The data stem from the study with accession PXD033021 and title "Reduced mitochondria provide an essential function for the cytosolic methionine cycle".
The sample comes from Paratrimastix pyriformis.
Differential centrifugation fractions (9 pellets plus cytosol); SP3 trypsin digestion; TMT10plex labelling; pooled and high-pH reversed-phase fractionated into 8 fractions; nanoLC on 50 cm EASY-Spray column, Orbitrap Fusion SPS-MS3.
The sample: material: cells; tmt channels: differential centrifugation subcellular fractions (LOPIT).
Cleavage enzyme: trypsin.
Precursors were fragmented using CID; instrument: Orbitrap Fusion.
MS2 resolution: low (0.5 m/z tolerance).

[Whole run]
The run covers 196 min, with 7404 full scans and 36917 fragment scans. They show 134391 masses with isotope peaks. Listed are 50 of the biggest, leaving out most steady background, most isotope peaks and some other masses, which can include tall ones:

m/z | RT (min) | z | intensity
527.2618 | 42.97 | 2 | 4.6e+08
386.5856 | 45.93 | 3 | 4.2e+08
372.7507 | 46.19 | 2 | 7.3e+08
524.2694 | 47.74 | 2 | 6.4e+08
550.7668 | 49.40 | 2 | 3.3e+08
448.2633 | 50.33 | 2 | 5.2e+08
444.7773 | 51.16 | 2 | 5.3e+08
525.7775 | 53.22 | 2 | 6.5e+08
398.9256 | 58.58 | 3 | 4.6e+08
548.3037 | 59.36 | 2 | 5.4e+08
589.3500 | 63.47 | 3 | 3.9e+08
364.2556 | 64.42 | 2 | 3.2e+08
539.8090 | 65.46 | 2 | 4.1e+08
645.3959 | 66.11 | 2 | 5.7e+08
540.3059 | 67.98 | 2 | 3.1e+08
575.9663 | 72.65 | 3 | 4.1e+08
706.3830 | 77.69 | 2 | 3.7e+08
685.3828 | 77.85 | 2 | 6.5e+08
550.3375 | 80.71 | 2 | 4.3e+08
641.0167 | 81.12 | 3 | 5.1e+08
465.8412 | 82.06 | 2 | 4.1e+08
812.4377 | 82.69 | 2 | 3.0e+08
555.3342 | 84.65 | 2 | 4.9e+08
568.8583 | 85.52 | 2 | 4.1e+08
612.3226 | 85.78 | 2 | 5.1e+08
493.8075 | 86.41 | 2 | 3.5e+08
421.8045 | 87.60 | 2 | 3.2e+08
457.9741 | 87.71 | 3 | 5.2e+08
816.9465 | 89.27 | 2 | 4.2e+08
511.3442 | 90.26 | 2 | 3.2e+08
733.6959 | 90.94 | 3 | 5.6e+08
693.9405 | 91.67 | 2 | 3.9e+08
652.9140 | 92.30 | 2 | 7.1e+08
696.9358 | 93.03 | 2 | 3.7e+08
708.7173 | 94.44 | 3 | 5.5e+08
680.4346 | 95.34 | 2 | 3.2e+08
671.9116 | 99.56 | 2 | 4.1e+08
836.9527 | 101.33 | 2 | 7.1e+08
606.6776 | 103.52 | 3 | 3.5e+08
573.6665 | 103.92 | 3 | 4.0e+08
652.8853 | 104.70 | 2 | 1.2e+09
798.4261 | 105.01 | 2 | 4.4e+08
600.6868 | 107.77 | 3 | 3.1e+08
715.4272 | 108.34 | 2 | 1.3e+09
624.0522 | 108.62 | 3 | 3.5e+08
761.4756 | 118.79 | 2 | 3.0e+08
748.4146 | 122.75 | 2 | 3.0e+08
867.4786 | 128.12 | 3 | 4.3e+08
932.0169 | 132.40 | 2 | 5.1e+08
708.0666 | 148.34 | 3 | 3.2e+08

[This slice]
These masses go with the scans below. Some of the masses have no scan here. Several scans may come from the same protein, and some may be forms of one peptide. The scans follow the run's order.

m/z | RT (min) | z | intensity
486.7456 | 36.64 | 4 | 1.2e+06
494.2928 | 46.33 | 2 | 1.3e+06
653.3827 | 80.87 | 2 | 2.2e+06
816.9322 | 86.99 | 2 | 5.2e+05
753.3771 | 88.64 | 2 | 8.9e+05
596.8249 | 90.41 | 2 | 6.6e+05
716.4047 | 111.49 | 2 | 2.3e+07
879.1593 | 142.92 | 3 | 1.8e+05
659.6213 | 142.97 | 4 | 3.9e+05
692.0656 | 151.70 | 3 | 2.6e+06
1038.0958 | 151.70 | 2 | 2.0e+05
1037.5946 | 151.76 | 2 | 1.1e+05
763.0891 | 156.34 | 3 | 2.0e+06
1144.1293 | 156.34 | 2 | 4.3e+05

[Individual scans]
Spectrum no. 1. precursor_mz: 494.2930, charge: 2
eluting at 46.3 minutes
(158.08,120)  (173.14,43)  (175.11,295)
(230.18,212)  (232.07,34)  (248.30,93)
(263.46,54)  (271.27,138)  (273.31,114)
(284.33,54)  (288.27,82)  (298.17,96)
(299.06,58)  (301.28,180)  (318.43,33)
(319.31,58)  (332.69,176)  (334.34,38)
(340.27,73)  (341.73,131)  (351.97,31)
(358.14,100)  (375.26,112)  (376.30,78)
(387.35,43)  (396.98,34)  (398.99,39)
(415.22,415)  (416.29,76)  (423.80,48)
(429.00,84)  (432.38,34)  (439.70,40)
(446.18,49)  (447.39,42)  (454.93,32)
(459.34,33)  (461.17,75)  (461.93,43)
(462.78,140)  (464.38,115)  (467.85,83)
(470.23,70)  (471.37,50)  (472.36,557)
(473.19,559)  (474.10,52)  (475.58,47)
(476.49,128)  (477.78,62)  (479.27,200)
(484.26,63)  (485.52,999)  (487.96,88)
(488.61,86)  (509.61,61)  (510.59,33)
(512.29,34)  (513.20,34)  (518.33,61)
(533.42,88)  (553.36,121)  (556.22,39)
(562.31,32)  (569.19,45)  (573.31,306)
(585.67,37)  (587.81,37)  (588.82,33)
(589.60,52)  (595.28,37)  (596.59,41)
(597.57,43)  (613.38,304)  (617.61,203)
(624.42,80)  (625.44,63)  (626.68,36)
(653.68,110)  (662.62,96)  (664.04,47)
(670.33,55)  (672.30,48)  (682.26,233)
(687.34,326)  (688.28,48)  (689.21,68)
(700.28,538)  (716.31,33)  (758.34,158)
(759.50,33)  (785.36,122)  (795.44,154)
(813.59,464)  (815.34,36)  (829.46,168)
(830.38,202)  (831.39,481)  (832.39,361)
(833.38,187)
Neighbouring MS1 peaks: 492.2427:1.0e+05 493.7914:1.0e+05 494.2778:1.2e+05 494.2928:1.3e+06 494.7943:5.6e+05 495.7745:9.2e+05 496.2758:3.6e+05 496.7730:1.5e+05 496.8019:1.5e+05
Possible peptides:
1. (tmt)-ANPTSLR 0.99
Source protein: RanBD1 domain-containing protein (PAPYR_7773, A0ABQ8UEI1)
Assigned peaks: 175.11 = y1, 288.27 = y2, 375.26 = y3, 573.31 = y5, 687.34 = y6, 301.28 = b1, 415.22 = b2, 512.29 = b3, 613.38 = b4, 700.28 = b5, 813.59 = b6, 158.08 = y1-NH3, 670.33 = y6-NH3, 595.28 = b4-H2O, 682.26 = b5-H2O, 795.44 = b6-H2O, 484.26 = a3, 485.52 = precursor-H2O^2, 416.29 = b2 13C, 688.28 = y6 13C

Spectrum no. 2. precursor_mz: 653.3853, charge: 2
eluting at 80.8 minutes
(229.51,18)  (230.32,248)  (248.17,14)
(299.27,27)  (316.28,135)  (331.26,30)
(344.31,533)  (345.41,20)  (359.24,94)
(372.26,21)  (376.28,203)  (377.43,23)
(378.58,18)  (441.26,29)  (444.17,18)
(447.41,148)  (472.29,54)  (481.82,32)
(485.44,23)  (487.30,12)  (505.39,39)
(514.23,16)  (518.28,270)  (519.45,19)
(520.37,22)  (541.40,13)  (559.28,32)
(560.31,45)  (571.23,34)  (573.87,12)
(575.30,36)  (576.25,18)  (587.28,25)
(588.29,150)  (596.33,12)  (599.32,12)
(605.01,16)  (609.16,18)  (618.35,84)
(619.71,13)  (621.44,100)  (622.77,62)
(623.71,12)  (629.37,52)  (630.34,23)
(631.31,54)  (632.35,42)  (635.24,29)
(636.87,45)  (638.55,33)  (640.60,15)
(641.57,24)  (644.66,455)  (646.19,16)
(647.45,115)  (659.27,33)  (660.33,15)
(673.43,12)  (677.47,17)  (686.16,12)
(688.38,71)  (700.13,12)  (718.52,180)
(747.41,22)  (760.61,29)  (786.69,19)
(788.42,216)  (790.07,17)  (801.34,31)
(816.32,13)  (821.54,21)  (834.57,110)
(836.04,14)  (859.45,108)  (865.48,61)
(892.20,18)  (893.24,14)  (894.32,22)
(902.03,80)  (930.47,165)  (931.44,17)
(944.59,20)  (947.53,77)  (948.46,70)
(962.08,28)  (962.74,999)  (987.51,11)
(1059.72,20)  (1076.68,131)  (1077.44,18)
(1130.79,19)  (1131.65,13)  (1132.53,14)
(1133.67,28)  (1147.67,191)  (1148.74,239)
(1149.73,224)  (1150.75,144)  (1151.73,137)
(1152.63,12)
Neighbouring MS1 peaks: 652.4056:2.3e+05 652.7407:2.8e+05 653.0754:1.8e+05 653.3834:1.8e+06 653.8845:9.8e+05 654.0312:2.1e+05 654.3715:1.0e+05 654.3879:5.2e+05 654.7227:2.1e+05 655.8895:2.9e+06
Possible peptides:
1. (tmt)-NPFAEAAK(tmt) 0.85
Source protein: RanBD1 domain-containing protein (PAPYR_7773, A0ABQ8UEI1)
Assigned peaks: 376.28 = y1, 447.41 = y2, 518.28 = y3, 647.45 = y4, 718.52 = y5, 865.48 = y6, 962.74 = y7, 481.82 = y7^2, 344.31 = b1, 441.26 = b2, 588.29 = b3, 659.27 = b4, 788.42 = b5, 859.45 = b6, 930.47 = b7, 359.24 = y1-NH3, 629.37 = y4-H2O, 571.23 = b3-NH3, 316.28 = a1, 560.31 = a3, 644.66 = precursor-H2O^2, 377.43 = y1 13C, 519.45 = y3 13C, 660.33 = b4 13C, 931.44 = b7 13C

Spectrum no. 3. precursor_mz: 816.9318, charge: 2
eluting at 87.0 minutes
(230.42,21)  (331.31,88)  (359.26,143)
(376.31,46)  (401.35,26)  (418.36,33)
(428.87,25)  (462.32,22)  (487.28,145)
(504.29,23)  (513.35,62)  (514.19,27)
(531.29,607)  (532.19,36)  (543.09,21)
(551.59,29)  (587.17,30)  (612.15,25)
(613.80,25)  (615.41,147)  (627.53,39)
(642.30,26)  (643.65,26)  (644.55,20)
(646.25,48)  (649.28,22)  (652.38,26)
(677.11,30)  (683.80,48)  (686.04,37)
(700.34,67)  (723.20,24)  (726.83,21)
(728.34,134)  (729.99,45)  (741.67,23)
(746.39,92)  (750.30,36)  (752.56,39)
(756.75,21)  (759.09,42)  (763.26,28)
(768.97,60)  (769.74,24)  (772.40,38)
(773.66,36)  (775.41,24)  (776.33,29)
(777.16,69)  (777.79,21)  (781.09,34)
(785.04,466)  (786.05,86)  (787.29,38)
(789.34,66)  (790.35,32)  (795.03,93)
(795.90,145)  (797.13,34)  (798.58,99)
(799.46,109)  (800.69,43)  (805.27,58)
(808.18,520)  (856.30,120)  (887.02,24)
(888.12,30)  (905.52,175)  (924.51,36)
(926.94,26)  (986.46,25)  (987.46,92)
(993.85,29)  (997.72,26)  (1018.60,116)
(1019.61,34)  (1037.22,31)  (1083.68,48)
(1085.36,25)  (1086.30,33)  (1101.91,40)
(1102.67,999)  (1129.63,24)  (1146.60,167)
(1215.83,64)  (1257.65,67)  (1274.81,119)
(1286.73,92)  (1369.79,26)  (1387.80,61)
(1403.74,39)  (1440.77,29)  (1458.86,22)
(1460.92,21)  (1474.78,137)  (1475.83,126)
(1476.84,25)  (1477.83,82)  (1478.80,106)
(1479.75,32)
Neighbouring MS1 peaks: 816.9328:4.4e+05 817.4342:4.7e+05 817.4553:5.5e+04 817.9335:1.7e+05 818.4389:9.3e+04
Possible peptides:
1. (tmt)-EQQLQMDLATAR 0.99
Source protein: Golgin 84 (PAPYR_6915, A0ABQ8UE72)
Assigned peaks: 418.36 = y4, 531.29 = y5, 905.52 = y8, 1018.60 = y9, 1146.60 = y10, 1274.81 = y11, 359.26 = b1, 487.28 = b2, 615.41 = b3, 728.34 = b4, 987.46 = b6, 1102.67 = b7, 1286.73 = b9, 1387.80 = b10, 1458.86 = b11, 401.35 = y4-NH3, 513.35 = y5-H2O, 1129.63 = y10-NH3, 1257.65 = y11-NH3, 1369.79 = b10-H2O, 1440.77 = b11-H2O, 331.31 = a1, 808.18 = precursor-H2O^2, 514.19 = y5-H2O 13C, 532.19 = y5 13C, 1019.61 = y9 13C

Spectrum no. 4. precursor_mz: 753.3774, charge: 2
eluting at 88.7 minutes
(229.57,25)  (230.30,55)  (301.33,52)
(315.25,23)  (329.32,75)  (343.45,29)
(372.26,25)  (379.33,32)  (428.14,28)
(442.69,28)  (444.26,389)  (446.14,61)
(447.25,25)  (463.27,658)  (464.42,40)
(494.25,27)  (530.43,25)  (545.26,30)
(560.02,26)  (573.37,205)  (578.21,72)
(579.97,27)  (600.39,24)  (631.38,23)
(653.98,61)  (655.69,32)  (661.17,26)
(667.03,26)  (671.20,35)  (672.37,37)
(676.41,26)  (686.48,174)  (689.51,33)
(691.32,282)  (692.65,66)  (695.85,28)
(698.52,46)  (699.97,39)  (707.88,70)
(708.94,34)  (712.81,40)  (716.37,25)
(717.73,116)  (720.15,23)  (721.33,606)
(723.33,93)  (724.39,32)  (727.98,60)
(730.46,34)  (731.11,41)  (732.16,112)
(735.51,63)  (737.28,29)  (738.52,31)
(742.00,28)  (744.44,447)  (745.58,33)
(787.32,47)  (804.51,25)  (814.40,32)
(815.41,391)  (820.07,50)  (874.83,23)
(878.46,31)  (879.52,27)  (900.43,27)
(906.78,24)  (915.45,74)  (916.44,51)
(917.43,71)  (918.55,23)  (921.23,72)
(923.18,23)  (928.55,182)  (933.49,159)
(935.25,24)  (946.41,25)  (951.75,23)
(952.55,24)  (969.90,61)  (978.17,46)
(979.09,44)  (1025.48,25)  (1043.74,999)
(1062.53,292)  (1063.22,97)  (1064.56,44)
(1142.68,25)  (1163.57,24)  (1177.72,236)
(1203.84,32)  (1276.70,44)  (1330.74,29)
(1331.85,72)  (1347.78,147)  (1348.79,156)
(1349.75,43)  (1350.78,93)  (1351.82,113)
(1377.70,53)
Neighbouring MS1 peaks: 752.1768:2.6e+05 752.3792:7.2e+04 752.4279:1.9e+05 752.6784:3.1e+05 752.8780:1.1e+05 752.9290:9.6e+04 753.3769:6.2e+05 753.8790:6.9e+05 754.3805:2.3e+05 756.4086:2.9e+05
Possible peptides:
1. (tmt)-VDELELDC(cam)QR 0.99
Source protein: Golgin 84 (PAPYR_6915, A0ABQ8UE72)
Assigned peaks: 463.27 = y3, 578.21 = y4, 691.32 = y5, 933.49 = y7, 1062.53 = y8, 1177.72 = y9, 329.32 = b1, 444.26 = b2, 573.37 = b3, 686.48 = b4, 815.41 = b5, 928.55 = b6, 1043.74 = b7, 915.45 = y7-H2O, 1025.48 = b7-H2O, 301.33 = a1, 744.44 = precursor-H2O^2, 464.42 = y3 13C

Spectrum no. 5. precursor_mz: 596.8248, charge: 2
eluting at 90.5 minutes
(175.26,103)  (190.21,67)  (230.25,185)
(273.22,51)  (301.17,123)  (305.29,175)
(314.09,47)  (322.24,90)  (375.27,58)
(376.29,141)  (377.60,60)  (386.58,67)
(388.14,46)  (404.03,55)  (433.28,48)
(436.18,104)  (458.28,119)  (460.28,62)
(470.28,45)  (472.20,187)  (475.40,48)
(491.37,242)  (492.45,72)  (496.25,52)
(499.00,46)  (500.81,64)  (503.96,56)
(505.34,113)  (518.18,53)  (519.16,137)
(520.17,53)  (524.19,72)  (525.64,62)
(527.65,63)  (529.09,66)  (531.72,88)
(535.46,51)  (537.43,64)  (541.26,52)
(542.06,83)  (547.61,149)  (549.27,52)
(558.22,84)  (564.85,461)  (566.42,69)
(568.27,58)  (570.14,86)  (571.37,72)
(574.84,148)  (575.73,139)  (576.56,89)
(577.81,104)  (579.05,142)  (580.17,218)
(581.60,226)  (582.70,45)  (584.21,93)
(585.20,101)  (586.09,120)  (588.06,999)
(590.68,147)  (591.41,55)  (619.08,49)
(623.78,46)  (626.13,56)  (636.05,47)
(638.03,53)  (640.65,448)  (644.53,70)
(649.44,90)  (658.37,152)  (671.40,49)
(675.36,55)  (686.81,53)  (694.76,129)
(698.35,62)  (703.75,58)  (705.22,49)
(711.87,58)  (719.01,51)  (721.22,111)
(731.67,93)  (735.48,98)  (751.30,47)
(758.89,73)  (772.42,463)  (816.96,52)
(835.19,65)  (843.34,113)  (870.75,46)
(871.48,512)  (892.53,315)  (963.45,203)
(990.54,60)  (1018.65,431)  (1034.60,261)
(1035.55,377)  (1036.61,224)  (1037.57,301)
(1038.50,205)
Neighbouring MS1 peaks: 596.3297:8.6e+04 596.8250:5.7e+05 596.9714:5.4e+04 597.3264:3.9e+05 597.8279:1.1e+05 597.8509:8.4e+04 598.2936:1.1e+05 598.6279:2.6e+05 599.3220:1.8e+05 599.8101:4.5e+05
Possible peptides:
1. (tmt)-AGNWNVFR 0.99
Source protein: UDENN FLCN/SMCR8-type domain-containing protein (PAPYR_2929, A0ABQ8UQH8)
Assigned peaks: 175.26 = y1, 322.24 = y2, 892.53 = y7, 301.17 = b1, 472.20 = b3, 658.37 = b4, 772.42 = b5, 871.48 = b6, 1018.65 = b7, 273.22 = a1, 990.54 = a7, 588.06 = precursor-H2O^2

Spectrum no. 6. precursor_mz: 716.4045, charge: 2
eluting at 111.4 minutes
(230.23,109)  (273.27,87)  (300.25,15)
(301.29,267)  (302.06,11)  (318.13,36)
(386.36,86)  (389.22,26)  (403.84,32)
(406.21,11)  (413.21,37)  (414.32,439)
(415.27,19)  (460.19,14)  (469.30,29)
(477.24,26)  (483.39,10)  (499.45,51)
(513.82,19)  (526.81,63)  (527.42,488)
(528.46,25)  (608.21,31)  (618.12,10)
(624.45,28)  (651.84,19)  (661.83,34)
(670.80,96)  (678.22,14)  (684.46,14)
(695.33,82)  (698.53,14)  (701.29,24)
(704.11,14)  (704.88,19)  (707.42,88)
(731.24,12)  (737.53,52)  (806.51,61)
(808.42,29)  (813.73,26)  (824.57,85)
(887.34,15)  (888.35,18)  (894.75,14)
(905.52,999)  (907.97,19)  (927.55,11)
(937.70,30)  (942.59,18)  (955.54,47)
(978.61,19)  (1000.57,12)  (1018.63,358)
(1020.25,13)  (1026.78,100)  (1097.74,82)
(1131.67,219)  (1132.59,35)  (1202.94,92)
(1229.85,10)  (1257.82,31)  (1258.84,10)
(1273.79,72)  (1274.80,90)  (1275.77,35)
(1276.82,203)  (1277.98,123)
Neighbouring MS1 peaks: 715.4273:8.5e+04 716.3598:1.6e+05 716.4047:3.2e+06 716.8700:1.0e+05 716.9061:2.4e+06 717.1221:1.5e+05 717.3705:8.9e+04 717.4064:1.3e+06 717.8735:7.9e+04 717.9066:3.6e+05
Possible peptides: unidentified

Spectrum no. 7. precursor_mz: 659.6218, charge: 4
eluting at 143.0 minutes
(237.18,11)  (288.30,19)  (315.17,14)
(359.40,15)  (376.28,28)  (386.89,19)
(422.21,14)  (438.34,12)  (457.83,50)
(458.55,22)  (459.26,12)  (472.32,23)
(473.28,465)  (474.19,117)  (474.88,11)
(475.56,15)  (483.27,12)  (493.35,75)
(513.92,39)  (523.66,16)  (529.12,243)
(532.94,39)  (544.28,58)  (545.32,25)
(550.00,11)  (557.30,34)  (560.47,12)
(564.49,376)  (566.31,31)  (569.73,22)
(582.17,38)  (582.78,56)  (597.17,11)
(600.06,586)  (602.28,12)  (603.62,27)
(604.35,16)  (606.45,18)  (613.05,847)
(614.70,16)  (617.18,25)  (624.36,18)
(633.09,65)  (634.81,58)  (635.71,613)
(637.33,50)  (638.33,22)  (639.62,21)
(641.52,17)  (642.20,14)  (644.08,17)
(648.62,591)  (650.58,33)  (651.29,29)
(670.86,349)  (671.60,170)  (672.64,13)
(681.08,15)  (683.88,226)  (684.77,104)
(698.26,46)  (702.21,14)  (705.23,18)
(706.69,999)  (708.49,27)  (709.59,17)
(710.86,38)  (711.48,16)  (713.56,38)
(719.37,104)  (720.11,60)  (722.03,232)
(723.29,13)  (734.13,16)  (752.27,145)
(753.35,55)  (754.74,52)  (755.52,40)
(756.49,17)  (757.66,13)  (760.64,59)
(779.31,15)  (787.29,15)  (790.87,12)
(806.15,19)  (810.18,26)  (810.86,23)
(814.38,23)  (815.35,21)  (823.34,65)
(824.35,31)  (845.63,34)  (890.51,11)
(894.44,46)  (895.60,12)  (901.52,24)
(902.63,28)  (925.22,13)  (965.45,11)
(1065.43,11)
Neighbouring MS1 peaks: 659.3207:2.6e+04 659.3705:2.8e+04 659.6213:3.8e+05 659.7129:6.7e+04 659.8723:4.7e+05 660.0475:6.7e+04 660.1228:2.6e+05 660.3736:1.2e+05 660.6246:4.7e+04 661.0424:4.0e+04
Possible peptides:
1. (tmt)-NPFLAAAAAAAAAAPTPAAGADAPK(tmt) 0.99
Source protein: RanBD1 domain-containing protein (PAPYR_7773, A0ABQ8UEI1)
Assigned peaks: 376.28 = y1, 473.28 = y2, 544.28 = y3, 613.05 = y11^2, 648.62 = y12^2, 683.88 = y13^2, 719.37 = y14^2, 529.12 = b9^2, 600.06 = b11^2, 635.71 = b12^2, 670.86 = b13^2, 706.69 = b14^2, 564.49 = y10^2 or b10^2, 474.19 = y2 13C, 545.32 = y3 13C

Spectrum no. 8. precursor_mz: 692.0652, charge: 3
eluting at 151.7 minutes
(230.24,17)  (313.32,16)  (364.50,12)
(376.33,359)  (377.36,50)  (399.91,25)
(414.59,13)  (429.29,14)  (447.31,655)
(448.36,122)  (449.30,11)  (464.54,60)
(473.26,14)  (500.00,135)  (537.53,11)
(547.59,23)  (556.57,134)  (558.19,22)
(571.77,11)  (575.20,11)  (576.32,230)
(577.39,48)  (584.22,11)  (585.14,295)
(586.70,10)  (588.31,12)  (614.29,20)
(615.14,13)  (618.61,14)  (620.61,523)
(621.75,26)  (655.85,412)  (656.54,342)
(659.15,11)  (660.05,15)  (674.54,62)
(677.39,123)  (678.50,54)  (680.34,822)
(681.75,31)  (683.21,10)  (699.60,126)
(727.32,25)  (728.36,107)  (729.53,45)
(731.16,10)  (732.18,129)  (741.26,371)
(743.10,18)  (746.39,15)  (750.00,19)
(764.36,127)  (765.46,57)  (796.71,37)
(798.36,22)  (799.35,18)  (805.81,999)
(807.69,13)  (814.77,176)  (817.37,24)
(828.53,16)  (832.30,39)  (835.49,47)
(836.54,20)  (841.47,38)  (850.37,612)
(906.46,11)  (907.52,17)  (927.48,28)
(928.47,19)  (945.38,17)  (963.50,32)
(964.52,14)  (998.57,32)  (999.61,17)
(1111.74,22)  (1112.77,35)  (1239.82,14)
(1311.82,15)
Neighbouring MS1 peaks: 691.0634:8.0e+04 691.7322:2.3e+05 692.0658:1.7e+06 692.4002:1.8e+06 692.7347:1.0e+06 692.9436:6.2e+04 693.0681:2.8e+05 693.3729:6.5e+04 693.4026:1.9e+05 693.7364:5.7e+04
Possible peptides:
1. (tmt)-LAAELAEALGAASTEAK(tmt) 0.99
Source protein: Uncharacterized protein (PAPYR_5870, A0ABQ8UGV5)
Assigned peaks: 376.33 = y1, 447.31 = y2, 576.32 = y3, 677.39 = y4, 764.36 = y5, 835.49 = y6, 963.50 = y8, 674.54 = y12^2, 727.32 = b5, 798.36 = b6, 927.48 = b7, 998.57 = b8, 500.00 = b8^2, 1111.74 = b9, 556.57 = b9^2, 585.14 = b10^2, 620.61 = b11^2, 655.85 = b12^2, 699.60 = b13^2, 814.77 = b15^2, 850.37 = b16^2, 817.37 = y6-H2O, 377.36 = y1 13C, 448.36 = y2 13C, 577.39 = y3 13C, 678.50 = y4 13C, 765.46 = y5 13C, 836.54 = y6 13C, 928.47 = b7 13C, 964.52 = y8 13C, 999.61 = b8 13C

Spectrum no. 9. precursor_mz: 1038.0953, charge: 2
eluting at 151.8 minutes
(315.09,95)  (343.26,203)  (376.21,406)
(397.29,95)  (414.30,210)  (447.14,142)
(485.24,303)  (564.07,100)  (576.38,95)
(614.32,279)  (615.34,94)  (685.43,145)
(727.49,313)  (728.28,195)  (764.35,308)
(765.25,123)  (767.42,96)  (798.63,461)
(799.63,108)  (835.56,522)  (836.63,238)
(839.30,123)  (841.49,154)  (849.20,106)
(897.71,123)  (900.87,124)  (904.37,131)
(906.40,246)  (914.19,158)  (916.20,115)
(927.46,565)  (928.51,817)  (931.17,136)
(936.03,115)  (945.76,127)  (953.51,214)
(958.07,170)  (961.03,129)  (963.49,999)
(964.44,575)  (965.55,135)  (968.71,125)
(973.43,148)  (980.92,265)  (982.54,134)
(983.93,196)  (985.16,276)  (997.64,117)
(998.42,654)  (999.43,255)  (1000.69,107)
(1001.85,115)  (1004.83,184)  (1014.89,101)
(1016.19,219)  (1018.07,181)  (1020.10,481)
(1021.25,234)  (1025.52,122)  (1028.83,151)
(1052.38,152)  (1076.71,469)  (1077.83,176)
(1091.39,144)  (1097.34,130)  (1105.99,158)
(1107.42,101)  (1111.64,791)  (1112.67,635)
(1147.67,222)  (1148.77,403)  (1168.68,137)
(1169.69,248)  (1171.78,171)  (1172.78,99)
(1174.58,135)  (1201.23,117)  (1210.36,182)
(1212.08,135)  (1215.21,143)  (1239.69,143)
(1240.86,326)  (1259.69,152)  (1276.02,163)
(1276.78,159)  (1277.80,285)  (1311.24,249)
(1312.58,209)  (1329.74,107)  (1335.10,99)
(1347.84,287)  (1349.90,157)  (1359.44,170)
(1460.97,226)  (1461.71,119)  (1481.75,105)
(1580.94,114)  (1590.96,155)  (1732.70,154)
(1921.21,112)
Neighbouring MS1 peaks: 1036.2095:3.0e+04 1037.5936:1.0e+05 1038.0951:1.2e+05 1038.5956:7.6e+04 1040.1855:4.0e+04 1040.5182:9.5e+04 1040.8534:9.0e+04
Possible peptides:
1. (tmt)-LAAELAEALGAASTEAK(tmt) via the M+1 peak 0.99
Source protein: Uncharacterized protein (PAPYR_5870, A0ABQ8UGV5)
Assigned peaks: 376.21 = y1, 447.14 = y2, 576.38 = y3, 764.35 = y5, 835.56 = y6, 906.40 = y7, 963.49 = y8, 1076.71 = y9, 1147.67 = y10, 1347.84 = y12, 1460.97 = y13, 343.26 = b1, 414.30 = b2, 485.24 = b3, 614.32 = b4, 727.49 = b5, 798.63 = b6, 927.46 = b7, 998.42 = b8, 1111.64 = b9, 1168.68 = b10, 1239.69 = b11, 1259.69 = y11-NH3, 1329.74 = y12-H2O, 315.09 = a1, 1028.83 = precursor-H2O^2, 615.34 = b4 13C, 765.25 = y5 13C, 799.63 = b6 13C, 836.63 = y6 13C, 964.44 = y8 13C, 999.43 = b8 13C, 1077.83 = y9 13C, 1112.67 = b9 13C

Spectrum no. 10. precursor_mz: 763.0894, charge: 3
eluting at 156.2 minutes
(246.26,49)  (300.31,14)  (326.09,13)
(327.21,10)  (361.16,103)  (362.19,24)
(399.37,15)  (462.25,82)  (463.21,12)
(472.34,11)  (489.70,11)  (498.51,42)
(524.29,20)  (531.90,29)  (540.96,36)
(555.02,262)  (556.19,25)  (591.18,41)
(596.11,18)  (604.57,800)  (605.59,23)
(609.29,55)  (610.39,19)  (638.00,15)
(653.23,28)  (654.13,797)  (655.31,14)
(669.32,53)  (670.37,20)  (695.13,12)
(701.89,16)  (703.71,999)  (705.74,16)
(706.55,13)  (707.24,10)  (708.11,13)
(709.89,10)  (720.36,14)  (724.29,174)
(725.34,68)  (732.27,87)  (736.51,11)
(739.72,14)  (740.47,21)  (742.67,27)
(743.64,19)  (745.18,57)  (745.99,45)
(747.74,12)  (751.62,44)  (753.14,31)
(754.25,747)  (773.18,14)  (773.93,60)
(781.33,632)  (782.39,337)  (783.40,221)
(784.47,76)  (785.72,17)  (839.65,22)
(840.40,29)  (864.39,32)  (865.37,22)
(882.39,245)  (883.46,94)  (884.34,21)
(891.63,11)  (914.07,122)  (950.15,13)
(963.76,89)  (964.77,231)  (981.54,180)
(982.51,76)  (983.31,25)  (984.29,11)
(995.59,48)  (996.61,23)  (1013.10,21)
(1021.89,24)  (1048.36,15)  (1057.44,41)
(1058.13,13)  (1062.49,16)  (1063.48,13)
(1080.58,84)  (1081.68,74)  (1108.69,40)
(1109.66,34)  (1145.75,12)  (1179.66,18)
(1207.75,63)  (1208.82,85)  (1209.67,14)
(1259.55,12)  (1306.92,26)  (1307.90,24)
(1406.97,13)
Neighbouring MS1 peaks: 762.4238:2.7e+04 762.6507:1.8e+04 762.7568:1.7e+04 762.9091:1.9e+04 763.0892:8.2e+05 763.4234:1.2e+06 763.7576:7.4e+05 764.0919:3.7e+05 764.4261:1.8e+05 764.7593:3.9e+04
Possible peptides:
1. (tmt)-VNLLNPDLVVVTGDFTDAR 0.99
Source protein: Integral membrane protein (PAPYR_7005, A0ABQ8UE34)
Assigned peaks: 246.26 = y2, 361.16 = y3, 462.25 = y4, 609.29 = y5, 724.29 = y6, 781.33 = y7, 882.39 = y8, 981.54 = y9, 1080.58 = y10, 540.96 = y10^2, 669.32 = b4, 995.59 = b7, 1108.69 = b8, 555.02 = b8^2, 1207.75 = b9, 604.57 = b9^2, 1306.92 = b10, 654.13 = b10^2, 703.71 = b11^2, 754.25 = b12^2, 963.76 = b16^2, 864.39 = y8-H2O, 531.90 = y10-H2O^2, 362.19 = y3 13C, 463.21 = y4 13C, 610.39 = y5 13C, 670.37 = b4 13C, 725.34 = y6 13C, 782.39 = y7 13C, 883.46 = y8 13C, 982.51 = y9 13C, 996.61 = b7 13C, 1109.66 = b8 13C, 1307.90 = b10 13C

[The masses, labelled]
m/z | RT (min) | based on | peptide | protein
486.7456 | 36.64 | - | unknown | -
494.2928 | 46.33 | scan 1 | (tmt)-ANPTSLR | RanBD1 domain-containing protein (A0ABQ8UEI1)
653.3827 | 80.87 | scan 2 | (tmt)-NPFAEAAK(tmt) | RanBD1 domain-containing protein (A0ABQ8UEI1)
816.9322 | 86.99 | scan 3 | (tmt)-EQQLQMDLATAR | Golgin 84 (A0ABQ8UE72)
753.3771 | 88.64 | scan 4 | (tmt)-VDELELDC(cam)QR | Golgin 84 (A0ABQ8UE72)
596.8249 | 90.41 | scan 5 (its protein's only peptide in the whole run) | (tmt)-AGNWNVFR | UDENN FLCN/SMCR8-type domain-containing protein (A0ABQ8UQH8) (rests on one peptide)
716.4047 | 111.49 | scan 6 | unknown | -
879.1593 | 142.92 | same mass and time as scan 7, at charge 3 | (tmt)-NPFLAAAAAAAAAAPTPAAGADAPK(tmt) | RanBD1 domain-containing protein (A0ABQ8UEI1)
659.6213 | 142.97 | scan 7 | (tmt)-NPFLAAAAAAAAAAPTPAAGADAPK(tmt) | RanBD1 domain-containing protein (A0ABQ8UEI1)
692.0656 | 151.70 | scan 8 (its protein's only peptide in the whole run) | (tmt)-LAAELAEALGAASTEAK(tmt) | Uncharacterized protein (A0ABQ8UGV5) (rests on one peptide)
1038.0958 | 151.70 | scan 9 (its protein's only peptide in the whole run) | (tmt)-LAAELAEALGAASTEAK(tmt) via the M+1 peak | Uncharacterized protein (A0ABQ8UGV5) (rests on one peptide)
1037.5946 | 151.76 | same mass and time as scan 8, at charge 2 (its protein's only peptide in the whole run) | (tmt)-LAAELAEALGAASTEAK(tmt) | Uncharacterized protein (A0ABQ8UGV5) (rests on one peptide)
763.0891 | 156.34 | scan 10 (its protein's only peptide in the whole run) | (tmt)-VNLLNPDLVVVTGDFTDAR | Integral membrane protein (A0ABQ8UE34) (rests on one peptide)
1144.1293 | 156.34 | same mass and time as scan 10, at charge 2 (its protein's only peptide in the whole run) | (tmt)-VNLLNPDLVVVTGDFTDAR | Integral membrane protein (A0ABQ8UE34) (rests on one peptide)

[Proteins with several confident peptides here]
- Scans 1, 2 and 7: 3 peptides of RanBD1 domain-containing protein (PAPYR_7773, A0ABQ8UEI1). These scans cover residues 145-177 and 416-422 of its 474 residues.
- Scans 3 and 4: 2 peptides of Golgin 84 (PAPYR_6915, A0ABQ8UE72). These scans cover residues 387-396 and 638-649 of its 893 residues.